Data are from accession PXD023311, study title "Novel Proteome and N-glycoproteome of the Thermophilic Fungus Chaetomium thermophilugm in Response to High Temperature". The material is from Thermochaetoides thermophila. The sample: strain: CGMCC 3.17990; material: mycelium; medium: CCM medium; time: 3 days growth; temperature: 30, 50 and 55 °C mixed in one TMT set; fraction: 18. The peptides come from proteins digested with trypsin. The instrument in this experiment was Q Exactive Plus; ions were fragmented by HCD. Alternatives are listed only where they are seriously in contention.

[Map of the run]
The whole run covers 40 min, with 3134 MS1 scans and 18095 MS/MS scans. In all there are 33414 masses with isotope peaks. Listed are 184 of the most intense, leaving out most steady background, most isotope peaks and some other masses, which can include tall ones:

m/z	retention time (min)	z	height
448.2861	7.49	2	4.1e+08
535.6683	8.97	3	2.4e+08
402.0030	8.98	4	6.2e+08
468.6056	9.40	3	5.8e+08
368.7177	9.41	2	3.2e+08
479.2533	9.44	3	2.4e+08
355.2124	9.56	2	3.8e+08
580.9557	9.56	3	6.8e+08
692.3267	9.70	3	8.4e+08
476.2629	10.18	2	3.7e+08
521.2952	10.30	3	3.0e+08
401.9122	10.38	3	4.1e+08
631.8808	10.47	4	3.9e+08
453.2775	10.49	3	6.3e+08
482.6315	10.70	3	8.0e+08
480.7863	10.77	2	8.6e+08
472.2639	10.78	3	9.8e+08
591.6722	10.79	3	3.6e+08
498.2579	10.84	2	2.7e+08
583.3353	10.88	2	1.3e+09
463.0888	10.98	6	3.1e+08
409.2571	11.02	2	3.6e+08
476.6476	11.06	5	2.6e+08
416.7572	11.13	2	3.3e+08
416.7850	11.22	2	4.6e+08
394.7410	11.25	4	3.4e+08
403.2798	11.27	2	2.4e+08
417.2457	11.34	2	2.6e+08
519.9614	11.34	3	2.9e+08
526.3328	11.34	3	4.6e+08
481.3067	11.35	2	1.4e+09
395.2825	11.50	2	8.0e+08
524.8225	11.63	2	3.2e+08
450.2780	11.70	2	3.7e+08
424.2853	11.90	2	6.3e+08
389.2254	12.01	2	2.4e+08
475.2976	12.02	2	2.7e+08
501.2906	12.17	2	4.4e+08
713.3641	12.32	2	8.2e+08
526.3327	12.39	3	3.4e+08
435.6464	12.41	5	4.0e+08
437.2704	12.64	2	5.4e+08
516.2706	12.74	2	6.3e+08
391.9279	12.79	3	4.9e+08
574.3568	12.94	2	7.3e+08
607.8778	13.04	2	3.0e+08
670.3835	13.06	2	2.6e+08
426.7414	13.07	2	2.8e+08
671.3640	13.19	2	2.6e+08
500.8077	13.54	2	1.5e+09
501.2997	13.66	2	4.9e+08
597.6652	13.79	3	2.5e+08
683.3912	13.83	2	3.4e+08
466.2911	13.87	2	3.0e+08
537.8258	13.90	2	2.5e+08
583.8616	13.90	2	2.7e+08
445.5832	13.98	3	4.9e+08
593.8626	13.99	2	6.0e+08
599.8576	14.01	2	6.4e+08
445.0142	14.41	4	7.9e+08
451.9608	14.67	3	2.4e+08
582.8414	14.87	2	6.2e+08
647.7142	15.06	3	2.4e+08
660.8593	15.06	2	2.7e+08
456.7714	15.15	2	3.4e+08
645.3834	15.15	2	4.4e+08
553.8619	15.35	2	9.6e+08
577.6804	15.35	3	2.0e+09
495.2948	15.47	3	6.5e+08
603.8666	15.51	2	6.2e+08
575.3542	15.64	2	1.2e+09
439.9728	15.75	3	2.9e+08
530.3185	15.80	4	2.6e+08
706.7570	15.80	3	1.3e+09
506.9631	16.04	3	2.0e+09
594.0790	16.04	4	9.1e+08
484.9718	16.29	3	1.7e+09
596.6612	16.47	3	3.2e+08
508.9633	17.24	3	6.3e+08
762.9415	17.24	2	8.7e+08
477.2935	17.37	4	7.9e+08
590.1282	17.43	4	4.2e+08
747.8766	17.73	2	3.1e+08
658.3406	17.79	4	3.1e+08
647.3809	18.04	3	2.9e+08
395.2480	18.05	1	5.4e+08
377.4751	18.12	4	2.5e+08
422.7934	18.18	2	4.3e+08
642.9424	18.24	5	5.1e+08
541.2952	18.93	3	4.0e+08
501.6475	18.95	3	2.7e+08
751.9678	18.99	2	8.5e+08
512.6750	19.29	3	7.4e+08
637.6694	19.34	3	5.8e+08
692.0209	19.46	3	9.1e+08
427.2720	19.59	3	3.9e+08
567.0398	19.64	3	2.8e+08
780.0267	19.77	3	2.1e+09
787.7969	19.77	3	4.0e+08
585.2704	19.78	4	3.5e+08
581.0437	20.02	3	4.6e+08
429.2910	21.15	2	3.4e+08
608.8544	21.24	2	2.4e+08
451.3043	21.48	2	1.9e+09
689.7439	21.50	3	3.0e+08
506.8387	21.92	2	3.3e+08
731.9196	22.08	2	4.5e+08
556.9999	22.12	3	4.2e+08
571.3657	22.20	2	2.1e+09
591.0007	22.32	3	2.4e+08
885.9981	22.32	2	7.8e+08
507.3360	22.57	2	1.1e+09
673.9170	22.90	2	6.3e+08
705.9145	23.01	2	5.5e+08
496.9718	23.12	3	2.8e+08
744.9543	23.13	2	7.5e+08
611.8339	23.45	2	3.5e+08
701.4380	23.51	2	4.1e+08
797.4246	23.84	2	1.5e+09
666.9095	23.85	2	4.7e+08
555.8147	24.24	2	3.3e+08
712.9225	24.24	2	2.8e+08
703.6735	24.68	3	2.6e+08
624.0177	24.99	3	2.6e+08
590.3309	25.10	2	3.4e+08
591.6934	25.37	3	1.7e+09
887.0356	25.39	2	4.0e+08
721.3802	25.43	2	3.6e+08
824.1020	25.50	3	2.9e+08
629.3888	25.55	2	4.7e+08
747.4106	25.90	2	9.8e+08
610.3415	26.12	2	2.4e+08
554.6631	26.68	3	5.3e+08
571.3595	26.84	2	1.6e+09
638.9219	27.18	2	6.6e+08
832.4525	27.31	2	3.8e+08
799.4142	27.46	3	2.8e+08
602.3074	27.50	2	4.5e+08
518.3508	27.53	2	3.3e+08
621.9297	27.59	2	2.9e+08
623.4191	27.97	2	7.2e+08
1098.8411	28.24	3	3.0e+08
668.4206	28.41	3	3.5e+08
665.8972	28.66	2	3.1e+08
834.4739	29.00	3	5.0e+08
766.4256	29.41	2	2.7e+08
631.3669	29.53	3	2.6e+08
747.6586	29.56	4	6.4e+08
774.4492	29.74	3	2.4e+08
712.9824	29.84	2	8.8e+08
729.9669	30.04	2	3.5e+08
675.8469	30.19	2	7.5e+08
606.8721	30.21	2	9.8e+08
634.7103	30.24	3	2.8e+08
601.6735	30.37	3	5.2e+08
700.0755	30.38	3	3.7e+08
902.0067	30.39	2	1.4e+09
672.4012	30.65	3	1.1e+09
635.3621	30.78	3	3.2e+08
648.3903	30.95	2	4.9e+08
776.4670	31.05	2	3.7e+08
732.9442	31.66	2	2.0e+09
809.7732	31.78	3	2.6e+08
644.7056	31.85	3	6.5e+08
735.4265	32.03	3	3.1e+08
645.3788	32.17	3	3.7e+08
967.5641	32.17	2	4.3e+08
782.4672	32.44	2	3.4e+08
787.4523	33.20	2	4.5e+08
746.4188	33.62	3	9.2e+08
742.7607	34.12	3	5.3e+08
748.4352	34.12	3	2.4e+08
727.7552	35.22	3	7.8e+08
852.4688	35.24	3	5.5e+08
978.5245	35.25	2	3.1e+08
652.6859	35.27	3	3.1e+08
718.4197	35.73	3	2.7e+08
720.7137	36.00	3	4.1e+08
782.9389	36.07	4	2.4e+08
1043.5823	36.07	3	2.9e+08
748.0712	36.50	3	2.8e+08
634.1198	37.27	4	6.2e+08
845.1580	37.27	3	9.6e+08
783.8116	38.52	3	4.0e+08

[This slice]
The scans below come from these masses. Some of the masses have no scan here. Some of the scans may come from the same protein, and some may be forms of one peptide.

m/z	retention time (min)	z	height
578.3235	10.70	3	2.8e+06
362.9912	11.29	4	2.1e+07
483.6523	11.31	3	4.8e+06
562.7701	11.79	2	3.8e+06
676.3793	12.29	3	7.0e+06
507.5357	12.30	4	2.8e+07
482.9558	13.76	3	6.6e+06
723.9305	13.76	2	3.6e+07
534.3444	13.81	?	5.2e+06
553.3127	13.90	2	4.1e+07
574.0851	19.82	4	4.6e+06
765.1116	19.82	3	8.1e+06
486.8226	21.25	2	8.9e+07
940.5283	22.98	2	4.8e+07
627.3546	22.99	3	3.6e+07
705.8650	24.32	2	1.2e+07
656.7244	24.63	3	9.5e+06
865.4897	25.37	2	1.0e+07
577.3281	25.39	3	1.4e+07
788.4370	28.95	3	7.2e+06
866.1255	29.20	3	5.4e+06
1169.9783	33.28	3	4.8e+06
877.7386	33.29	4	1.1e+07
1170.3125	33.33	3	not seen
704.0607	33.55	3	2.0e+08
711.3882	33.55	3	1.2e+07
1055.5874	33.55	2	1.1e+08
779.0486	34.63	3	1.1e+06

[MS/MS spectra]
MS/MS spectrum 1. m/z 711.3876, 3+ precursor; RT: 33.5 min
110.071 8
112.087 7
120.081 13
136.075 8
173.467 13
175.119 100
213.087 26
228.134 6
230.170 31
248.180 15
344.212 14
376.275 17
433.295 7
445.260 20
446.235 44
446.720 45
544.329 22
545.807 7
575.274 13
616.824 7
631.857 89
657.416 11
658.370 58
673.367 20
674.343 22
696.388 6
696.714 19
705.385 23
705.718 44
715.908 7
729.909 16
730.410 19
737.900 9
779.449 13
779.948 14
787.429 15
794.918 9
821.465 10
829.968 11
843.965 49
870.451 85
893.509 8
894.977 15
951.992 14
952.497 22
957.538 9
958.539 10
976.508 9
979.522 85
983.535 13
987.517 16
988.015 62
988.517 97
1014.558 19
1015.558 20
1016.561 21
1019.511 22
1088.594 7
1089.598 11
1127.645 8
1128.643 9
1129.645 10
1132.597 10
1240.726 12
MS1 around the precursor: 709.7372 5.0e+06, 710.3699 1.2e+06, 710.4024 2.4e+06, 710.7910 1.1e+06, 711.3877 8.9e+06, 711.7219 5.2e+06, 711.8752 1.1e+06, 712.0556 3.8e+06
Assignment: (tmt)-NTVNPDIIGGLIVEVGDR and a sodium ion in place of a proton (+21.982 Da), position not fixed by the fragments, probability 90%
Fragment assignments:
112.087	imm R-NH3
175.119	y1
228.134	int. IGG
230.170	whole tag
344.212	b1
445.260	b2
446.235	y4
544.329	b3
575.274	y5
658.370	b4
674.343	y6
705.385	precursor-H2O+++
705.718	precursor-NH3+++
737.900	y14++
787.429	y7
794.918	y15++
894.977	y17++
957.538	y9
958.539	y9 M+1
1014.558	y10
1015.558	y10 M+1
1016.561	y10 M+2
1127.645	y11
1128.643	y11 M+1
1129.645	y11 M+2
1240.726	y12

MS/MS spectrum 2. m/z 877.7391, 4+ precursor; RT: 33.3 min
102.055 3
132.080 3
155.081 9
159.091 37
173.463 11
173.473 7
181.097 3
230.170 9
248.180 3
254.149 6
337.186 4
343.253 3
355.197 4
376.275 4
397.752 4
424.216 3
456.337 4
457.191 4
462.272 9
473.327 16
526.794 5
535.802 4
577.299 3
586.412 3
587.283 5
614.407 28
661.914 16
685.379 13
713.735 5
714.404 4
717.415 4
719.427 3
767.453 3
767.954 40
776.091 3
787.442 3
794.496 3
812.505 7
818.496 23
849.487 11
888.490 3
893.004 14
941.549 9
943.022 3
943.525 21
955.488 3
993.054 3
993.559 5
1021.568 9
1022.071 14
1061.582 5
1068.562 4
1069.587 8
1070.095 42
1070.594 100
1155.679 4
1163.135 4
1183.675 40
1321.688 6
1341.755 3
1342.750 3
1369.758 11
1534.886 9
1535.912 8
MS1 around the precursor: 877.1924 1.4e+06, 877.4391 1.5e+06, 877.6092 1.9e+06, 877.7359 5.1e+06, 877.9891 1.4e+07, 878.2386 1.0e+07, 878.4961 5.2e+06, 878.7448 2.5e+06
Assignment: (tmt)-LLGTPTEEIWPGVTSYPDFK(tmt)PTFPK(tmt), probability 99%
Fragment assignments:
102.055	imm E
155.081	int. PG
159.091	imm W
230.170	whole tag
254.149	int. PGV
343.253	b1
355.197	int. PGVT
376.275	y1
456.337	b2
457.191	int. PTEE
473.327	y2
586.412	a4
614.407	b4
661.914	y7++
713.735	y15+++
717.415	int. PDFK(tmt)
719.427	y8++
767.954	y9++
794.496	b6-H2O
812.505	b6
818.496	y5
849.487	y10++
893.004	y11++
941.549	b7
943.525	y12++
993.054	y13++
993.559	y13++ M+1
1021.568	y14++
1022.071	y14++ M+1
1061.582	y15-NH3++
1070.095	y15++
1070.594	b8
1155.679	a9
1163.135	y16++
1183.675	b9
1341.755	a10
1342.750	a10 M+1
1369.758	b10

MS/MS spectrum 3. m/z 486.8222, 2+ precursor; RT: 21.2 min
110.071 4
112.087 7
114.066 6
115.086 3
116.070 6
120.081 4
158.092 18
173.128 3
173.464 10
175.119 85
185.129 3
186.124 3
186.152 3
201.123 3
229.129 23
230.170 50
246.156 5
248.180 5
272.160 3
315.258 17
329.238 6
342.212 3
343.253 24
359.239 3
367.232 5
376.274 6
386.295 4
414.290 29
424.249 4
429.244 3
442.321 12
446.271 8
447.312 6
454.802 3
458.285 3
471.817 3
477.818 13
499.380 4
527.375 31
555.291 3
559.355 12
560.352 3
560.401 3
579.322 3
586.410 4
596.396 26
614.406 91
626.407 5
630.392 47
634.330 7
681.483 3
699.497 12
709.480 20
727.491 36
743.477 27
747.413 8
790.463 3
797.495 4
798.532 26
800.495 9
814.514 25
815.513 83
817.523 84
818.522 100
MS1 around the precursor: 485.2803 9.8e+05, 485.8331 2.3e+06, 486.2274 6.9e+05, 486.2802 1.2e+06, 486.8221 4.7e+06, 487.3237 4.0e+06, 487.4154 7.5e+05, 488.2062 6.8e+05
Assignment: (tmt)-LAISIAR, probability 90%; alternatively (tmt)-IAISLAR, probability 10%
I/L variants: identical fragment masses.
Fragment assignments under the best match:
112.087	imm R-NH3
158.092	y1-NH3
173.128	int. IS-CO
175.119	y1
185.129	int. AI
201.123	int. IS
229.129	y2-NH3
230.170	whole tag
246.156	y2
272.160	int. AIS
315.258	a1
342.212	y3-NH3
343.253	b1
359.239	y3
386.295	a2
414.290	b2
429.244	y4-NH3
446.271	y4
477.818	precursor-H2O++
499.380	a3
527.375	b3
559.355	y5
586.410	a4
596.396	b4-H2O
614.406	b4
630.392	y6
699.497	a5
709.480	b5-H2O
727.491	b5
798.532	b6

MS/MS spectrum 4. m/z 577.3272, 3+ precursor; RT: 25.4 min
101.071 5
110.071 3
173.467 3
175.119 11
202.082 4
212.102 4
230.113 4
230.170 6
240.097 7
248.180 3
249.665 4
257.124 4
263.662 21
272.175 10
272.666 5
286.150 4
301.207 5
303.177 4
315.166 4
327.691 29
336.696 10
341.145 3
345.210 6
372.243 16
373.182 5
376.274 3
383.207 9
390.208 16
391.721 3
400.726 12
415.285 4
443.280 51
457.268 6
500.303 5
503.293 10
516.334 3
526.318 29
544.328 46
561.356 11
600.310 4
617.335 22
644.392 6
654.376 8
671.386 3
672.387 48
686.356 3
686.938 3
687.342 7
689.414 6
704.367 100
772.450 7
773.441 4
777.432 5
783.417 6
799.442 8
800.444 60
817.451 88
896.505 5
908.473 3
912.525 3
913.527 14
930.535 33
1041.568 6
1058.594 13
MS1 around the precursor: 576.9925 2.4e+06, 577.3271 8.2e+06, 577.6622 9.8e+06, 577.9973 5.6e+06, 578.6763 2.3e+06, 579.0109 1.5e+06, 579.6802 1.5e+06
Assignment: (tmt)-AAATQQLLSNLSQR, probability 99%
Fragment assignments:
101.071	imm Q
175.119	y1
202.082	int. SN
212.102	int. TQ-H2O
230.113	int. TQ
230.170	whole tag
257.124	int. QQ
286.150	y2-NH3
301.207	b1
303.177	y2
315.166	int. LSN
372.243	b2
373.182	y3-NH3
390.208	y3
415.285	a3
443.280	b3
503.293	y4
516.334	a4
526.318	b4-H2O
544.328	b4
600.310	y5-NH3
617.335	y5
644.392	a5
654.376	b5-H2O
672.387	b5
686.356	y6-H2O
687.342	y6-NH3
704.367	y6
772.450	a6
783.417	b6-NH3
799.442	y7-H2O
800.444	b6
817.451	y7
896.505	b7-NH3
912.525	y8-H2O
913.527	b7
930.535	y8
1041.568	y9-NH3
1058.594	y9

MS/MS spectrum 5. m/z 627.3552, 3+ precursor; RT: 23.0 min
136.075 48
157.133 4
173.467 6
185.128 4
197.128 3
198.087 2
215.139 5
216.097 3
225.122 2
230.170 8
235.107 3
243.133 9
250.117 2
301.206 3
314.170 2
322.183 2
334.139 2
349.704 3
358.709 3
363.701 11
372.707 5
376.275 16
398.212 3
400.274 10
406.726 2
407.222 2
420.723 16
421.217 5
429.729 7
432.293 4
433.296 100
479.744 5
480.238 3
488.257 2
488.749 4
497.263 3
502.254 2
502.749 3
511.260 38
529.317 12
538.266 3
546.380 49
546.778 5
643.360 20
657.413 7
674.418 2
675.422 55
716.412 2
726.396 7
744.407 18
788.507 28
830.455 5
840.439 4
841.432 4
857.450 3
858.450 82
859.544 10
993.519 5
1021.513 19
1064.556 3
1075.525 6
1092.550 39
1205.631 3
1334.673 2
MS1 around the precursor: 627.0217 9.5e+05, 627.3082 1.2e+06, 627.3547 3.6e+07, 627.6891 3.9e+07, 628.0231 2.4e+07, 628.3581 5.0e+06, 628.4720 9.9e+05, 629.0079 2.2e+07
Assignment: (tmt)-AVENTNYAIELGK(tmt), probability 99%
Fragment assignments:
136.075	imm Y
157.133	int. AI-CO
185.128	int. AI
198.087	int. NT-H2O
215.139	int. IE-CO
216.097	int. NT
225.122	int. IE-H2O
230.170	whole tag
235.107	int. YA
243.133	int. IE
301.206	b1
314.170	int. AIE
376.275	y1
400.274	b2
433.296	y2
529.317	b3
546.380	y3
643.360	b4
657.413	y4-H2O
675.422	y4
716.412	a5
726.396	b5-H2O
744.407	b5
788.507	y5
830.455	a6
840.439	b6-H2O
858.450	b6
859.544	y6
993.519	a7
1021.513	b7
1064.556	a8
1075.525	b8-NH3
1092.550	b8
1205.631	b9
1334.673	b10

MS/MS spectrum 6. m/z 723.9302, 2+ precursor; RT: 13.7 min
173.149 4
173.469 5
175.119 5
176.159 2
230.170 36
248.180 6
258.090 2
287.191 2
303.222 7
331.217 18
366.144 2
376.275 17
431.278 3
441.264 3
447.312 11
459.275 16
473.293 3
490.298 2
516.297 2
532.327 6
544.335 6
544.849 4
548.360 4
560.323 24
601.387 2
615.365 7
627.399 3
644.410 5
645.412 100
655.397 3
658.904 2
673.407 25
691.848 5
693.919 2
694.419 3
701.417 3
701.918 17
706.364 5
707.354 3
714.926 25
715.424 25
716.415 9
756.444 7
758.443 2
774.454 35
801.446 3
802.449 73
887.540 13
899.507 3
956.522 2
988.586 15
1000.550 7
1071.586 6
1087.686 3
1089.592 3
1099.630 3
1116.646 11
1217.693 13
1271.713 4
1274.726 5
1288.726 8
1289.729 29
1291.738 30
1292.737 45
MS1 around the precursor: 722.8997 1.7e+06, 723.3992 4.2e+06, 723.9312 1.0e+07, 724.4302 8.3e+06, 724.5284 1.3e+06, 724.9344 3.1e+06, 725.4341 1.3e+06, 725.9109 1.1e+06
Assignment: (tmt)-TQTLEPTAK(tmt), probability 99%
Fragment assignments:
230.170	whole tag
303.222	a1
331.217	b1
376.275	y1
431.278	a2
441.264	b2-H2O
447.312	y2
459.275	b2
532.327	a3
548.360	y3
560.323	b3
627.399	y4-H2O
645.412	y4
655.397	b4-H2O
673.407	b4
714.926	precursor-H2O++
715.424	precursor-NH3++
756.444	y5-H2O
774.454	y5
802.449	b5
887.540	y6
899.507	b6
988.586	y7
1000.550	b7
1071.586	b8
1116.646	y8

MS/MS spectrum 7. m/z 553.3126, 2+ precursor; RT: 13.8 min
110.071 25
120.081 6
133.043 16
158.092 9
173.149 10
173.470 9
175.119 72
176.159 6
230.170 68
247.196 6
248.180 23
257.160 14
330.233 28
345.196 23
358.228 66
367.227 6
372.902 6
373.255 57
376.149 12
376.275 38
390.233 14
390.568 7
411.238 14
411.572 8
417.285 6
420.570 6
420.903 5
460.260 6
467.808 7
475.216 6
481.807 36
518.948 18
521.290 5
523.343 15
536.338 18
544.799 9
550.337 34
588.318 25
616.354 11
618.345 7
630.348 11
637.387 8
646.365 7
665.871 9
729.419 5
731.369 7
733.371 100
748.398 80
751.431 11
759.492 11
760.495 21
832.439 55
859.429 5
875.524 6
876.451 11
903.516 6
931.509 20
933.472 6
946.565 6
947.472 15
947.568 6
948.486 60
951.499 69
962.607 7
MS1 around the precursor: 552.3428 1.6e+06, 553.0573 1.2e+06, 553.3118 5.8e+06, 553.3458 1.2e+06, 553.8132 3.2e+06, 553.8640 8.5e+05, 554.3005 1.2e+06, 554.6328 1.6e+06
Assignment: (tmt)-QPYDVVR, probability 85%; alternatively none of these, probability 15%
Fragment assignments:
158.092	y1-NH3
175.119	y1
230.170	whole tag
257.160	y2-NH3
330.233	a1
358.228	b1
373.255	y3
376.149	int. PYD
475.216	int. PYDV
544.799	precursor-NH3++
618.345	b3
731.369	y6-NH3
733.371	b4
748.398	y6
832.439	b5
903.516	a6
931.509	b6

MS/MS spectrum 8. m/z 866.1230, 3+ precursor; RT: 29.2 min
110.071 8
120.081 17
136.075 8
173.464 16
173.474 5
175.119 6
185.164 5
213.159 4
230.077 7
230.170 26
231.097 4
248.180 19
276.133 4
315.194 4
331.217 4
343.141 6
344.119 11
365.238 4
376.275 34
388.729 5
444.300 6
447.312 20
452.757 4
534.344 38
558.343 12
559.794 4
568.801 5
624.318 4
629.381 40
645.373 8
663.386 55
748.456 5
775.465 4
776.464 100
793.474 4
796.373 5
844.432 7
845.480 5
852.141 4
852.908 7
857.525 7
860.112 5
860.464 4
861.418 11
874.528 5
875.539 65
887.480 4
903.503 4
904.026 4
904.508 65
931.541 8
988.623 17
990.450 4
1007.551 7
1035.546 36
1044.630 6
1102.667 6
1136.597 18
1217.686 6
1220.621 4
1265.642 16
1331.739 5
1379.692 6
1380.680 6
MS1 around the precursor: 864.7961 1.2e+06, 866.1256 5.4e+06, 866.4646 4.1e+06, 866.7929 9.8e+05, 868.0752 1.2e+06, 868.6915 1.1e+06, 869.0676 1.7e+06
Assignment: (tmt)-TLNAFQMTENN(deam)NIVIESAK(tmt), probability 75%; alternatively (tmt)-TLNAFQMTEN(deam)NNIVIESAK(tmt), probability 15%; alternatively (tmt)-TLNAFQMTENNN(deam)IVIESAK(tmt), probability 10%
Same sequence; the site is what is uncertain.
Fragment assignments under the best match:
120.081	imm F
185.164	int. IV-CO
213.159	int. IV
230.077	int. NN(deam)
230.170	whole tag
231.097	int. TE
276.133	int. FQ
331.217	b1
344.119	int. NN(deam)N
376.275	y1
444.300	b2
447.312	y2
534.344	y3
558.343	b3
629.381	b4
645.373	y4-H2O
663.386	y4
857.525	y6-H2O
875.539	y6
887.480	b6-NH3
904.508	b6
988.623	y7
1007.551	a7
1035.546	b7
1102.667	y8
1136.597	b8
1217.686	y9
1265.642	b9
1331.739	y10
1379.692	b10

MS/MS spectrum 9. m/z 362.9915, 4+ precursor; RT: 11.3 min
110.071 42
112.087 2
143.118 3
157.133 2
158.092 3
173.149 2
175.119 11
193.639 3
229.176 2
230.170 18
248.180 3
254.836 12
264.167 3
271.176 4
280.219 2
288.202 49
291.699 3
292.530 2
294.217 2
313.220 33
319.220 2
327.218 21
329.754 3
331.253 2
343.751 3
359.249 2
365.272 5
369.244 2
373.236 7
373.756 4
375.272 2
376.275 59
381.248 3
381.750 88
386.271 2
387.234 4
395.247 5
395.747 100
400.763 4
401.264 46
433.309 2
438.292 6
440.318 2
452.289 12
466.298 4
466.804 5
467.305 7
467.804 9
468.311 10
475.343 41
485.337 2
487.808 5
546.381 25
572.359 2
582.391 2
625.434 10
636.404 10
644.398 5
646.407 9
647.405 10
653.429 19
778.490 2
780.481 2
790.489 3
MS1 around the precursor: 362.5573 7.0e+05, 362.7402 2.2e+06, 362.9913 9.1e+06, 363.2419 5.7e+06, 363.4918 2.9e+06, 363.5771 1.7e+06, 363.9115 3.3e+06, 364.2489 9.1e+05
Assignment: (tmt)-RVPAHLAVK(tmt), probability 99%
Fragment assignments:
110.071	imm H
112.087	imm R-NH3
193.639	b1++
230.170	whole tag
264.167	b5+++
291.699	b3++
327.218	b4++
359.249	y1-NH3
376.275	y1
386.271	b1
387.234	b5-NH3++
395.747	b5++
452.289	b6++
468.311	b2-NH3
475.343	y2
485.337	b2
487.808	b7++
546.381	y3
582.391	b3
625.434	a4
636.404	b4-NH3
653.429	b4
790.489	b5

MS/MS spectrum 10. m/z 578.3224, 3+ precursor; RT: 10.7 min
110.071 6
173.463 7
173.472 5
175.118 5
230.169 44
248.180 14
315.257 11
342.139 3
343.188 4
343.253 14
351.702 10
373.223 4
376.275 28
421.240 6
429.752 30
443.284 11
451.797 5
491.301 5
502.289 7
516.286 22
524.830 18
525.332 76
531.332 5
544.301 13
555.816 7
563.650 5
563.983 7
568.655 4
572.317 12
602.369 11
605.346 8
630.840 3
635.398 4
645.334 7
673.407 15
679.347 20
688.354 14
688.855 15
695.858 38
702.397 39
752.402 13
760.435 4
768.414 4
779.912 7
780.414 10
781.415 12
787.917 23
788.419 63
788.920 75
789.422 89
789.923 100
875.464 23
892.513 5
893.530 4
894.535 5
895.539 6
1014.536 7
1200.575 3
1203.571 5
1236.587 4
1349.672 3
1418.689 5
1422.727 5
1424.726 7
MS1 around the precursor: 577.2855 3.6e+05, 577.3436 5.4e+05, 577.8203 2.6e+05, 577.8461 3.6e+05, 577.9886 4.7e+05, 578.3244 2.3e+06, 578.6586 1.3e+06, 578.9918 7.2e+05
Assignment: (tmt)-ITSAASDRPNDK(tmt), probability 99%
Fragment assignments:
230.169	whole tag
315.257	a1
343.188	y4-NH3++
343.253	b1
351.702	y4++
376.275	y1
421.240	y5-NH3++
429.752	y5++
491.301	y2
516.286	b8++
531.332	b3
572.317	precursor-H2O+++
602.369	b4
605.346	y3
645.334	y10++
673.407	b5
679.347	b11++
695.858	y11++
702.397	y4
760.435	b6
875.464	b7
1014.536	b8-NH3

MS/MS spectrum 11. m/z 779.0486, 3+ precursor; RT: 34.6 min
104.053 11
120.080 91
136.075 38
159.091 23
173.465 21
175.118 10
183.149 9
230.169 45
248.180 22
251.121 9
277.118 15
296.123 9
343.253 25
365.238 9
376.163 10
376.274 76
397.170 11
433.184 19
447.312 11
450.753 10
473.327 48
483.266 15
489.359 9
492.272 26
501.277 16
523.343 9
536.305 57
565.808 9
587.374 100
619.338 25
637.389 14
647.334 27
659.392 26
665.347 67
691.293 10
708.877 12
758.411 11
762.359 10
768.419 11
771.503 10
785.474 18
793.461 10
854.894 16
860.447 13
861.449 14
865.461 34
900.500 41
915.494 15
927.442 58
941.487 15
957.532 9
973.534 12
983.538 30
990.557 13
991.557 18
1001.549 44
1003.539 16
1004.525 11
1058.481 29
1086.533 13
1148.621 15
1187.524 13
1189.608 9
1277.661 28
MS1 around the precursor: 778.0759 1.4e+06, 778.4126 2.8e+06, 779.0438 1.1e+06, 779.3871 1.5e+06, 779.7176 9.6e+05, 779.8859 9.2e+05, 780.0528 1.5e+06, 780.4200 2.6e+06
Assignment: (tmt)-LPFPTDTFEMFDEC(cam)K(tmt), probability 99%
Fragment assignments:
104.053	imm M
120.080	imm F
230.169	whole tag
277.118	int. FE
343.253	b1
376.274	y1
536.305	y2
587.374	b3
647.334	y3-H2O
665.347	y3
691.293	int. PTDTFE
762.359	y4-H2O
785.474	b5
900.500	b6
927.442	y5
983.538	b7-H2O
1001.549	b7
1058.481	y6
1148.621	b8
1187.524	y7
1277.661	b9

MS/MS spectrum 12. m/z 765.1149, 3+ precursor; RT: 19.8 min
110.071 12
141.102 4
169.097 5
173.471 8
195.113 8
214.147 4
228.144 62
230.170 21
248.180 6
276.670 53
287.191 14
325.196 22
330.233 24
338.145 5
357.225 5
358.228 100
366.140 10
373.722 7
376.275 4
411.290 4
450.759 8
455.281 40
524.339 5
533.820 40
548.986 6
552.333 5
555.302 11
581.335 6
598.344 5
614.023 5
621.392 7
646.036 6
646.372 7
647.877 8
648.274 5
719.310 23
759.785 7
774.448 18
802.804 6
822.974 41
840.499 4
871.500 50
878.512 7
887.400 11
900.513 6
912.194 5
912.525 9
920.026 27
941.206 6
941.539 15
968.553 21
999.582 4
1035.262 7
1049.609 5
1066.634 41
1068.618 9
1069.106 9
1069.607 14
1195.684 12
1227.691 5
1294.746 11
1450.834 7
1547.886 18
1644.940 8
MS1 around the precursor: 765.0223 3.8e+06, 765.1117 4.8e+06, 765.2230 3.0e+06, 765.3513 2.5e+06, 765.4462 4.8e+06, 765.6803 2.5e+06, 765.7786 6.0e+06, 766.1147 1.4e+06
Assignment: (tmt)-GAPPPPPGVVEPGK(tmt)PWPR, probability 99%
Fragment assignments:
141.102	int. AP-CO
169.097	int. AP
195.113	int. PP
230.170	whole tag
287.191	b1
330.233	a2
358.228	b2
455.281	b3
524.339	a4
533.820	y7++
552.333	b4
555.302	y4
598.344	y8++
646.036	y16+++
646.372	y16+++ M+1
647.877	y9++
774.448	y12++
822.974	y13++
871.500	y14++
900.513	b8
920.026	y15++
968.553	y16++
999.582	b9
1049.609	y7-NH3
1066.634	y7
1195.684	y8
1227.691	b11
1294.746	y9
1450.834	y11
1547.886	y12
1644.940	y13

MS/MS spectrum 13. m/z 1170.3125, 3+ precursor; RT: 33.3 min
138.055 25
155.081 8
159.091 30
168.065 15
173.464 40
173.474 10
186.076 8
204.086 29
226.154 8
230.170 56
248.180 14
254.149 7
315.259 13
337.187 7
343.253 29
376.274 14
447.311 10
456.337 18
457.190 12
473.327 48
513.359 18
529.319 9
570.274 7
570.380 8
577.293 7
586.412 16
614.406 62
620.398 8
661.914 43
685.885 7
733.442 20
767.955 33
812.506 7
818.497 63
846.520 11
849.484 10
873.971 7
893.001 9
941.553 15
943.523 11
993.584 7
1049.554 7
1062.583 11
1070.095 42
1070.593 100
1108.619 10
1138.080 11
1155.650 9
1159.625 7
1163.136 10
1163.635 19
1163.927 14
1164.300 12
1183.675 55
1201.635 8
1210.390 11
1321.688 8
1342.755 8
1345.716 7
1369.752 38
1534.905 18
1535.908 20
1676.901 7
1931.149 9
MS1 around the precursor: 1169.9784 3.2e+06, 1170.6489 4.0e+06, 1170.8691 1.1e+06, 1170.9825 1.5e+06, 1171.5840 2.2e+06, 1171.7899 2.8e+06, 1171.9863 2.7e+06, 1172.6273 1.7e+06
Assignment: (tmt)-LLGTPTEEIWPGVTSYPDFK(tmt)PTFPK(tmt) selected as M+1, probability 99%
Fragment assignments:
155.081	int. PG
159.091	imm W
230.170	whole tag
254.149	int. PGV
315.259	a1
343.253	b1
376.274	y1
456.337	b2
457.190	int. PTEE
473.327	y2
513.359	b3
570.274	int. PTEEI
586.412	a4
614.406	b4
620.398	y3
661.914	y7++
767.955	y9++
812.506	b6
818.497	y5
849.484	y10++
893.001	y11++
941.553	b7
943.523	y12++
1070.095	y15++
1070.593	b8
1163.136	y16++
1163.635	y16++ M+1
1164.300	precursor-NH3+++
1183.675	b9
1345.716	b20++
1369.752	b10
1534.905	y9
1535.908	y9 M+1

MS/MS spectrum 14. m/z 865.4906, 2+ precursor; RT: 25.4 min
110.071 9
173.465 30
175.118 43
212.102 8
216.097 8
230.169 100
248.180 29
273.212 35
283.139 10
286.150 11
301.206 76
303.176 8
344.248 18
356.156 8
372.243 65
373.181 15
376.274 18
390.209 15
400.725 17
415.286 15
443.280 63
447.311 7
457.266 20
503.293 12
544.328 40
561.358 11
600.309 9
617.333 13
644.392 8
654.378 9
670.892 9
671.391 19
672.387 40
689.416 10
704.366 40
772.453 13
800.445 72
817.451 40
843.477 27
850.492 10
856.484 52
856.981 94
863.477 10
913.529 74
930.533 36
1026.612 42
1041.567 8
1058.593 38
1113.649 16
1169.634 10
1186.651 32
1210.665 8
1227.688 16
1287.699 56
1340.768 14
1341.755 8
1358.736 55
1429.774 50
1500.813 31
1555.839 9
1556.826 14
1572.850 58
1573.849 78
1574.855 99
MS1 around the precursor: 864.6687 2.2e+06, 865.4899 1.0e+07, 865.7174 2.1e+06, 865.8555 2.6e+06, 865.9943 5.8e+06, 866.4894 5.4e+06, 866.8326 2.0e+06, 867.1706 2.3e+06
The same neutral mass as scan 4, at another charge and at about the same time. The peaks in common include scan 4's y2, y3, y4, y5, y6, y7, y8 and y9.
Assignment: (tmt)-AAATQQLLSNLSQR, probability 99%
Fragment assignments:
175.118	y1
216.097	int. SQ
230.169	whole tag
273.212	a1
286.150	y2-NH3
301.206	b1
303.176	y2
344.248	a2
372.243	b2
373.181	y3-NH3
390.209	y3
415.286	a3
443.280	b3
503.293	y4
544.328	b4
600.309	y5-NH3
617.333	y5
644.392	a5
654.378	b5-H2O
672.387	b5
704.366	y6
772.453	a6
800.445	b6
817.451	y7
856.484	precursor-H2O++
856.981	precursor-NH3++
913.529	b7
930.533	y8
1026.612	b8
1041.567	y9-NH3
1058.593	y9
1113.649	b9
1169.634	y10-NH3
1186.651	y10
1210.665	b10-NH3
1227.688	b10
1287.699	y11
1340.768	b11
1358.736	y12
1429.774	y13

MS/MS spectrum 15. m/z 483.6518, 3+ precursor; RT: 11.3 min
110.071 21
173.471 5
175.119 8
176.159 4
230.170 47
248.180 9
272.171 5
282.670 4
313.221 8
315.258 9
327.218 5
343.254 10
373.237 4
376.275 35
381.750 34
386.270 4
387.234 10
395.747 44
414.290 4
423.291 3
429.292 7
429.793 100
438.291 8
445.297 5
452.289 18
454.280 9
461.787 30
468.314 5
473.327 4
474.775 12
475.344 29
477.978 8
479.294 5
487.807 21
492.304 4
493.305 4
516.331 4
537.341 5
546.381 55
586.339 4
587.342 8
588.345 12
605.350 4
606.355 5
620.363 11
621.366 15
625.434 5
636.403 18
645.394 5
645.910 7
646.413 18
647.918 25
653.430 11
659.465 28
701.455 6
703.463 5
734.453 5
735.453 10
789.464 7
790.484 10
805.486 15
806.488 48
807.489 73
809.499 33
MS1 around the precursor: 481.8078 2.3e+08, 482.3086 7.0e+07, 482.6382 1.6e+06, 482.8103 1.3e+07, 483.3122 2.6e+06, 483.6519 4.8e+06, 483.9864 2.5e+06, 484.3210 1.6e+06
Same neutral mass as scan 9, in a different charge state and at about the same time. The peaks in common include that scan's b4++, b5, b5++, b6++, b7++, y1, y2 and y3.
Assignment: (tmt)-RVPAHLAVK(tmt), probability 99%
Fragment assignments:
110.071	imm H
230.170	whole tag
327.218	b4++
376.275	y1
386.270	b1
387.234	b5-NH3++
395.747	b5++
452.289	b6++
468.314	b2-NH3
475.344	y2
477.978	precursor-NH3+++
479.294	b7-NH3++
487.807	b7++
537.341	b8++
546.381	y3
625.434	a4
636.403	b4-NH3
653.430	b4
659.465	y4
790.484	b5

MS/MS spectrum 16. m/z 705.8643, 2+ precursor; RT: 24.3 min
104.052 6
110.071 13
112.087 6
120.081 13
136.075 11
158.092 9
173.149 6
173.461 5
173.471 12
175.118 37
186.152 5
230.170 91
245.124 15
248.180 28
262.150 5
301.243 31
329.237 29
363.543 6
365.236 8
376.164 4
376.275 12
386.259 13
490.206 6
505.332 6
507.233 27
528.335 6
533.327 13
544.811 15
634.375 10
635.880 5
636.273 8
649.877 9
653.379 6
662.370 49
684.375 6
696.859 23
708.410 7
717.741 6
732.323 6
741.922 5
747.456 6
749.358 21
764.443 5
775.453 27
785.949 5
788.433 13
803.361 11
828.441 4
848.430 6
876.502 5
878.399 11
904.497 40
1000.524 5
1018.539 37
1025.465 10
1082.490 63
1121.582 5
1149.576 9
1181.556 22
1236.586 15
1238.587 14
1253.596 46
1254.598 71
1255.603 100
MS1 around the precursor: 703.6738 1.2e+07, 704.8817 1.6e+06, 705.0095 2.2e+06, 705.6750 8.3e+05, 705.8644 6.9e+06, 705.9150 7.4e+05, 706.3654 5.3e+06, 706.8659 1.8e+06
Assignment: (tmt)-VGFEIENMSR, probability 99%
Fragment assignments:
104.052	imm M
112.087	imm R-NH3
120.081	imm F
158.092	y1-NH3
175.118	y1
230.170	whole tag
245.124	y2-NH3
262.150	y2
301.243	a1
329.237	b1
376.164	y3-NH3
386.259	b2
490.206	y4-NH3
505.332	a3
507.233	y4
533.327	b3
634.375	a4
636.273	y5
662.370	b4
696.859	precursor-H2O++
747.456	a5
749.358	y6
775.453	b5
876.502	a6
878.399	y7
904.497	b6
1000.524	b7-H2O
1018.539	b7
1025.465	y8
1082.490	y9
1121.582	a8
1149.576	b8

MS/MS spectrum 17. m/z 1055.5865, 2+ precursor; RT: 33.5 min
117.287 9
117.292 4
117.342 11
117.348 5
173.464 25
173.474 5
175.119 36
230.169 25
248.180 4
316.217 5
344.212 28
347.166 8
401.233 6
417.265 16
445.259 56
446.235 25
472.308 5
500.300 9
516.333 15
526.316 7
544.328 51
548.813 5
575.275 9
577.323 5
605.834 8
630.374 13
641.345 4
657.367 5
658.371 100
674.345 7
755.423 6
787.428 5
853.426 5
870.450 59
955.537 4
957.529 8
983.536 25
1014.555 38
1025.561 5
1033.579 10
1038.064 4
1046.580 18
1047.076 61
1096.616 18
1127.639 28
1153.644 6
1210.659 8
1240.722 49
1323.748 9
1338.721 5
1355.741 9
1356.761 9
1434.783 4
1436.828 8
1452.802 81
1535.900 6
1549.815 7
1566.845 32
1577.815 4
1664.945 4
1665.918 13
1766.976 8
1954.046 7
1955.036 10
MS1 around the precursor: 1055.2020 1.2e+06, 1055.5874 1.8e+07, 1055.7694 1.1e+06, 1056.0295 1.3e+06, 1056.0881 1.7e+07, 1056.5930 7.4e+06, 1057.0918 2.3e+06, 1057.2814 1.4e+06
Against scan 1, this peptide measures about 21.98 Da lighter. The peaks in common include scan 1's y4, y5, y6, y7, y9, y10, y11 and y12.
Assignment: (tmt)-NTVNPDIIGGLIVEVGDR, probability 99%
Fragment assignments:
175.119	y1
230.169	whole tag
316.217	a1
344.212	b1
347.166	y3
417.265	a2
445.259	b2
446.235	y4
516.333	a3
526.316	b3-H2O
544.328	b3
575.275	y5
630.374	a4
641.345	b4-NH3
658.371	b4
674.345	y6
755.423	b5
787.428	y7
853.426	b6-NH3
870.450	b6
955.537	a7
957.529	y9
983.536	b7
1014.555	y10
1046.580	precursor-H2O++
1047.076	precursor-NH3++
1096.616	b8
1127.639	y11
1153.644	b9
1210.659	b10
1240.722	y12
1323.748	b11
1338.721	y13-NH3
1355.741	y13
1434.783	y14-H2O
1436.828	b12
1452.802	y14
1535.900	b13
1549.815	y15-NH3
1566.845	y15
1664.945	b14
1665.918	y16
1766.976	y17

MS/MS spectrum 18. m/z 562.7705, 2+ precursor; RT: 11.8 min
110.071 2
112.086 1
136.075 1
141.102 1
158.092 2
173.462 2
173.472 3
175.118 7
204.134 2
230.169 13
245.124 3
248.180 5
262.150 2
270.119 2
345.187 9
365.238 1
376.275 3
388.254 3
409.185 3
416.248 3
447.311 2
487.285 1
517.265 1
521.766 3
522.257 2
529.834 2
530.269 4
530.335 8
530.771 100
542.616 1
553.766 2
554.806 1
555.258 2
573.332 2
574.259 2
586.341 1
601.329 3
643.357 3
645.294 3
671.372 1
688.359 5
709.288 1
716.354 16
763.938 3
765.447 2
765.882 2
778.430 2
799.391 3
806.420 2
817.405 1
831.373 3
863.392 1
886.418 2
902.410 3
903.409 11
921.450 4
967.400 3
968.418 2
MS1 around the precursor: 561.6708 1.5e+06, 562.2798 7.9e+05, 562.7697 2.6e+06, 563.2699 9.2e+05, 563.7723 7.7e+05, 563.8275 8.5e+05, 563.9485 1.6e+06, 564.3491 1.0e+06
Assignment: (tmt)-WANDM(ox)SR, probability 99%
Fragment assignments:
112.086	imm R-NH3
158.092	y1-NH3
175.118	y1
230.169	whole tag
245.124	y2-NH3
262.150	y2
345.187	y3-CH4SO
388.254	a1
409.185	y3
416.248	b1
487.285	b2
530.771	precursor-CH4SO++
553.766	precursor-H2O++
573.332	a3
574.259	y5-CH4SO
601.329	b3
645.294	y6-CH4SO
688.359	a4
709.288	y6
716.354	b4
799.391	b5-CH4SO
863.392	b5
886.418	b6-CH4SO

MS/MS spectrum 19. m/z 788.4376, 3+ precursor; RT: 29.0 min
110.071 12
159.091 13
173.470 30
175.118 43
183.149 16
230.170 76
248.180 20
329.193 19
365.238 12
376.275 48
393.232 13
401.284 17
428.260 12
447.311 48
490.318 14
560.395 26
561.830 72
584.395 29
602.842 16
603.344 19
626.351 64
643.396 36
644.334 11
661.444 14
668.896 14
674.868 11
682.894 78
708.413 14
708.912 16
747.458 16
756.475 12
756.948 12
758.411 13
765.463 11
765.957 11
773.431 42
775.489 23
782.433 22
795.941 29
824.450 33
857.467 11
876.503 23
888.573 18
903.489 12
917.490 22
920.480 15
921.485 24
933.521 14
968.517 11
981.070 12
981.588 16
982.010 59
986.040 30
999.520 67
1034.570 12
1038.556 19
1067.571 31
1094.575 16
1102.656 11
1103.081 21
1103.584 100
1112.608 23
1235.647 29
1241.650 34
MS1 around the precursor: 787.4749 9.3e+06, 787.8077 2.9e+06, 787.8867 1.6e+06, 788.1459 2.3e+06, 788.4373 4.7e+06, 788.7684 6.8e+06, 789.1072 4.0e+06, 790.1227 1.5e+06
Assignment: (tmt)-YGTVK(tmt)DELPEGWELIR, probability 99%
Fragment assignments:
159.091	imm W
175.118	y1
230.170	whole tag
365.238	a1
393.232	b1
401.284	y3
561.830	b6++
626.351	b7++
682.894	b8++
773.431	y6
782.433	precursor-H2O+++
795.941	b10++
824.450	b11++
857.467	y12++
917.490	b12++
982.010	b13++
986.040	y15++
999.520	y8
1038.556	b14++
1112.608	y9
1241.650	y10
Further peaks fit a co-eluting peptide: (tmt)-IGAIYEGTSNIQLNTIAK(tmt) [z=3] - y1 376.275, y2 447.311, y3 560.395, b4 584.395, y4 661.444, b5 747.458, y5 775.489, b6 876.503, y6 888.573, b7 933.521, b8 1034.570, b10 1235.647

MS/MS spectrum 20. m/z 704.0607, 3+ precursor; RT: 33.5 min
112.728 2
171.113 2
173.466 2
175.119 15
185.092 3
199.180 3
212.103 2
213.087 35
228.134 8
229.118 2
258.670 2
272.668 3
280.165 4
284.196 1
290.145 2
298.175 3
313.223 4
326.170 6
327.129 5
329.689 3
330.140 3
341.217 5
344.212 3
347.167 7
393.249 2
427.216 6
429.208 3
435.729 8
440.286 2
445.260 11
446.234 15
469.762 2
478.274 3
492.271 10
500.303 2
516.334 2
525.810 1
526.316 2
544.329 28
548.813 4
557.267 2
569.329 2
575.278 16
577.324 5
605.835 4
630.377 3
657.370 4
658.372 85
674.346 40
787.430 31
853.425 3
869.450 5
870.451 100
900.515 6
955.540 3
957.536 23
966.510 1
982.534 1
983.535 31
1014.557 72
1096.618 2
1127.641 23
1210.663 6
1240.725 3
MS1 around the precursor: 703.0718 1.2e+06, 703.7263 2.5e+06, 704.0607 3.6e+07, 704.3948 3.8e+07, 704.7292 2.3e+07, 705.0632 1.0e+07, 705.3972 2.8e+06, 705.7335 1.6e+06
The same neutral mass as scan 17, at another charge and at about the same time. The peaks in common include scan 17's y4, y5, y6, y7, y9, y10, y11 and y12.
Assignment: (tmt)-NTVNPDIIGGLIVEVGDR, probability 99%
Fragment assignments:
171.113	int. IG
175.119	y1
185.092	int. PD-CO
212.103	int. NP
213.087	int. PD
228.134	int. IGG
229.118	int. DI
284.196	int. IIG
290.145	y2
326.170	int. PDI
327.129	int. NPD
330.140	y3-NH3
341.217	int. IIGG
344.212	b1
347.167	y3
429.208	y4-NH3
445.260	b2
446.234	y4
516.334	a3
526.316	b3-H2O
544.329	b3
557.267	y5-H2O
575.278	y5
630.377	a4
658.372	b4
674.346	y6
787.430	y7
853.425	b6-NH3
870.451	b6
900.515	y8
955.540	a7
957.536	y9
966.510	b7-NH3
983.535	b7
1014.557	y10
1096.618	b8
1127.641	y11
1210.663	b10
1240.725	y12

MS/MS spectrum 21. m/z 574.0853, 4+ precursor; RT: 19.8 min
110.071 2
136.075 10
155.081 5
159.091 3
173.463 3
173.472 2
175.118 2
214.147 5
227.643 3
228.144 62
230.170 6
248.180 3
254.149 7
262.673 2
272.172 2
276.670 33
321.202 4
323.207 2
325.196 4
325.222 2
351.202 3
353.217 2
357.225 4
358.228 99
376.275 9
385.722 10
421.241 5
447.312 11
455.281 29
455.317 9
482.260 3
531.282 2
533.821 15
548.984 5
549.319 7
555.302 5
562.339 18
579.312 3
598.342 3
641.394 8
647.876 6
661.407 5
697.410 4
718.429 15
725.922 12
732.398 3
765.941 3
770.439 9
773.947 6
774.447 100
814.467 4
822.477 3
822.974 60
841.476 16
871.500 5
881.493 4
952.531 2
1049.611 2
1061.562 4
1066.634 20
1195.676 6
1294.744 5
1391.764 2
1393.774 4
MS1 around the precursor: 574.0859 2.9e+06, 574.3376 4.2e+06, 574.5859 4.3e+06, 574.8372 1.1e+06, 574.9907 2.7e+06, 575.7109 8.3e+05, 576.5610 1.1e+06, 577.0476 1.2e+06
The same neutral mass as scan 12, in a different charge state and at about the same time. The peaks in common include scan 12's y7++, y8, y8++, y9, y9++, y12++, y13++ and y14++.
Assignment: (tmt)-GAPPPPPGVVEPGK(tmt)PWPR, probability 99%
Fragment assignments:
155.081	int. PG
159.091	imm W
175.118	y1
230.170	whole tag
254.149	int. PGV
272.172	y2
351.202	int. PPGV
353.217	int. PGVV
358.228	b2
455.281	b3
455.317	int. K(tmt)P
482.260	int. PGVVE
533.821	y7++
548.984	y13+++
549.319	y13+++ M+1
555.302	y4
579.312	int. PPGVVE
598.342	y8++
641.394	int. K(tmt)PW
647.876	y9++
697.410	y10++
725.922	y11++
765.941	y12-NH3++
774.447	y12++
814.467	y13-NH3++
822.974	y13++
871.500	y14++
1049.611	y7-NH3
1066.634	y7
1195.676	y8
1294.744	y9

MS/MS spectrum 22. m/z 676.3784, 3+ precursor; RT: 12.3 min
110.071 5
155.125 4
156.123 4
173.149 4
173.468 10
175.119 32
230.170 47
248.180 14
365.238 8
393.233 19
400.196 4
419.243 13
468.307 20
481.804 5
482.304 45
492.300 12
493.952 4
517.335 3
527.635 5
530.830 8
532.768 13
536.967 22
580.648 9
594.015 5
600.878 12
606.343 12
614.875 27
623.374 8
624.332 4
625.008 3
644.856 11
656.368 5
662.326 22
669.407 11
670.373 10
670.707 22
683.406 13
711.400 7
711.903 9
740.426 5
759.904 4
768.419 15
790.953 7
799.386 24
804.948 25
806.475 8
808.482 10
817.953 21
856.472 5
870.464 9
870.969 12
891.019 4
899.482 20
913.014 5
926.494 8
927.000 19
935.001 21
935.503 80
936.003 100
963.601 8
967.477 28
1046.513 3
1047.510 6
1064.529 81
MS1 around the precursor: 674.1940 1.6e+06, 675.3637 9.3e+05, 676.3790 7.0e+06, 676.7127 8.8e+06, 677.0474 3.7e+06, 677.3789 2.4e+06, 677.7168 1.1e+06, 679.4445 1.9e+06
Assignment: (tmt)-YVNK(tmt)PPAHGGEMLR, probability 99%
Fragment assignments:
110.071	imm H
175.119	y1
230.170	whole tag
365.238	a1
393.233	b1
400.196	y7++
419.243	y3
482.304	b4++
492.300	b2
530.830	b5++
532.768	y10++
606.343	b3
614.875	b7++
662.326	y6
670.373	precursor-H2O+++
670.707	precursor-NH3+++
683.406	b8++
711.400	y11++
711.903	y11++ M+1
740.426	b10++
759.904	y12-NH3++
768.419	y12++
799.386	y7
804.948	b11++
817.953	y13++
870.464	b12++
870.969	b12++ M+1
963.601	b4
967.477	y9
1046.513	y10-H2O
1047.510	y10-NH3
1064.529	y10

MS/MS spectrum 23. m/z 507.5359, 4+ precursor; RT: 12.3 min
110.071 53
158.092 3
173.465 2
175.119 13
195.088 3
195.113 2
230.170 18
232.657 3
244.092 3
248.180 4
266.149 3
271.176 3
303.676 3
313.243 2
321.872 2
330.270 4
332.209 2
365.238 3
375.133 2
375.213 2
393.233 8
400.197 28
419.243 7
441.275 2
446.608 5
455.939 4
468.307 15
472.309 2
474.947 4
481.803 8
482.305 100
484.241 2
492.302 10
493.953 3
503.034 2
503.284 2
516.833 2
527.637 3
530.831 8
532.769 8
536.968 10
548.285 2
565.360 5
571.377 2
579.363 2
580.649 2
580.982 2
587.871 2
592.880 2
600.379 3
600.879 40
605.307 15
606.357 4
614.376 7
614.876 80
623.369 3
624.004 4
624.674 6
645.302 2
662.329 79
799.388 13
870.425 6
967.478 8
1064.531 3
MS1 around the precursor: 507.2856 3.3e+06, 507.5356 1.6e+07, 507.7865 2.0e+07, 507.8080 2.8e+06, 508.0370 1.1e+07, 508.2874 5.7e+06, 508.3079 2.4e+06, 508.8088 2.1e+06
The same neutral mass as scan 22, at another charge and at about the same time. Shared peaks include scan 22's y1, y3, y6, y7, y7++, y9, y10 and y10++.
Assignment: (tmt)-YVNK(tmt)PPAHGGEMLR, probability 99%
Fragment assignments:
110.071	imm H
158.092	y1-NH3
175.119	y1
195.088	int. HG
195.113	int. PP
230.170	whole tag
244.092	int. GGE
266.149	int. PPA
271.176	y2-NH3
365.238	a1
375.133	int. GGEM
393.233	b1
400.197	y7++
419.243	y3
455.939	b8+++
472.309	int. NK(tmt)
474.947	b9+++
482.305	b4++
484.241	y9++
492.302	b2
493.953	b10+++
503.034	precursor-H2O++++
503.284	precursor-NH3++++
530.831	b5++
532.769	y10++
536.968	b11+++
548.285	y4
571.377	int. VNK(tmt)
579.363	b6++
580.649	b12+++
580.982	b12+++ M+1
605.307	y5
606.357	b7-NH3++
614.876	b7++
645.302	y6-NH3
662.329	y6
799.388	y7
870.425	y8
967.478	y9
1064.531	y10

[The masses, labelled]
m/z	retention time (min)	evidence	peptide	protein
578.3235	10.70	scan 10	(tmt)-ITSAASDRPNDK(tmt)	DAGKc domain-containing protein (G0S4M1)
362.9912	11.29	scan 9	(tmt)-RVPAHLAVK(tmt)	Putative signal recognition particle protein (G0RYJ0)
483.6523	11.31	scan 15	(tmt)-RVPAHLAVK(tmt)	Putative signal recognition particle protein (G0RYJ0)
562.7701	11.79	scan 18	(tmt)-WANDM(ox)SR	Fimbrin (G0S9B9)
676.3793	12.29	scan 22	(tmt)-YVNK(tmt)PPAHGGEMLR	Fimbrin (G0S9B9)
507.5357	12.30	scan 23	(tmt)-YVNK(tmt)PPAHGGEMLR	Fimbrin (G0S9B9)
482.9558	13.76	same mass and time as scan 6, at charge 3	(tmt)-TQTLEPTAK(tmt)	ATP synthase subunit 5, mitochondrial (G0RY90)
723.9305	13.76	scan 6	(tmt)-TQTLEPTAK(tmt)	ATP synthase subunit 5, mitochondrial (G0RY90)
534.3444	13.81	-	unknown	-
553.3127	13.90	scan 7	(tmt)-QPYDVVR	Fimbrin (G0S9B9)
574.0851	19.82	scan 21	(tmt)-GAPPPPPGVVEPGK(tmt)PWPR	Putative signal recognition particle protein (G0RYJ0)
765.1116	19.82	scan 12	(tmt)-GAPPPPPGVVEPGK(tmt)PWPR	Putative signal recognition particle protein (G0RYJ0)
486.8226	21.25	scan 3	(tmt)-LAISIAR	Fimbrin (G0S9B9)
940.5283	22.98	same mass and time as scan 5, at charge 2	(tmt)-AVENTNYAIELGK(tmt)	Fimbrin (G0S9B9)
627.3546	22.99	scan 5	(tmt)-AVENTNYAIELGK(tmt)	Fimbrin (G0S9B9)
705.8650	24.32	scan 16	(tmt)-VGFEIENMSR	26S proteasome regulatory subunit RPN2 (G0S2R3)
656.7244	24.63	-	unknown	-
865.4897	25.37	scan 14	(tmt)-AAATQQLLSNLSQR	26S proteasome regulatory subunit RPN2 (G0S2R3)
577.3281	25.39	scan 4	(tmt)-AAATQQLLSNLSQR	26S proteasome regulatory subunit RPN2 (G0S2R3)
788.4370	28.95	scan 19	(tmt)-YGTVK(tmt)DELPEGWELIR	DAGKc domain-containing protein (G0S4M1)
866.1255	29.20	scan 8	(tmt)-TLNAFQMTENN(deam)NIVIESAK(tmt) (site uncertain)	Fimbrin (G0S9B9)
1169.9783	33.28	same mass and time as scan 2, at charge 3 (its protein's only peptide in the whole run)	(tmt)-LLGTPTEEIWPGVTSYPDFK(tmt)PTFPK(tmt)	Cyclin-dependent kinase 1 (G0SAC8) (rests on one peptide)
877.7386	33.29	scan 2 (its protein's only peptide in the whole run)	(tmt)-LLGTPTEEIWPGVTSYPDFK(tmt)PTFPK(tmt)	Cyclin-dependent kinase 1 (G0SAC8) (rests on one peptide)
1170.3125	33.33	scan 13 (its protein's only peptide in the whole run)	(tmt)-LLGTPTEEIWPGVTSYPDFK(tmt)PTFPK(tmt) selected as M+1	Cyclin-dependent kinase 1 (G0SAC8) (rests on one peptide)
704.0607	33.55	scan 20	(tmt)-NTVNPDIIGGLIVEVGDR	ATP synthase subunit 5, mitochondrial (G0RY90)
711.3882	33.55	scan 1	(tmt)-NTVNPDIIGGLIVEVGDR with a sodium ion in place of a proton (+21.982 Da) (unlocalised)	ATP synthase subunit 5, mitochondrial (G0RY90)
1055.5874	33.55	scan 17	(tmt)-NTVNPDIIGGLIVEVGDR	ATP synthase subunit 5, mitochondrial (G0RY90)
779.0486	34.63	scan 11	(tmt)-LPFPTDTFEMFDEC(cam)K(tmt)	Fimbrin (G0S9B9)

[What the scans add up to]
- Scans 1, 6, 17 and 20: 2 peptides of ATP synthase subunit 5, mitochondrial (CTHT_0005850, G0RY90, Chaetomium thermophilum). These scans cover residues 60-68 and 187-204 of its 225 residues.
- Scans 3, 5, 7, 8, 11, 18, 22 and 23: 7 peptides of Fimbrin (CTHT_0045270, G0S9B9, Chaetomium thermophilum). These scans cover residues 53-59, 163-177, 208-226, 461-474, 477-489, 547-553 and 607-613 of its 651 residues.
- Scans 4, 14 and 16: 2 peptides of 26S proteasome regulatory subunit RPN2 (CTHT_0018170, G0S2R3, Chaetomium thermophilum). These scans cover residues 1017-1026 and 1094-1107 of its 1680 residues.
- Scans 9, 12, 15 and 21: 2 peptides of Putative signal recognition particle protein (CTHT_0006870, G0RYJ0, Chaetomium thermophilum). These scans cover residues 103-111 and 194-211 of its 296 residues.
- Scans 10 and 19: 2 peptides of DAGKc domain-containing protein (CTHT_0031500, G0S4M1, Chaetomium thermophilum). These scans cover residues 350-361 and 380-395 of its 528 residues.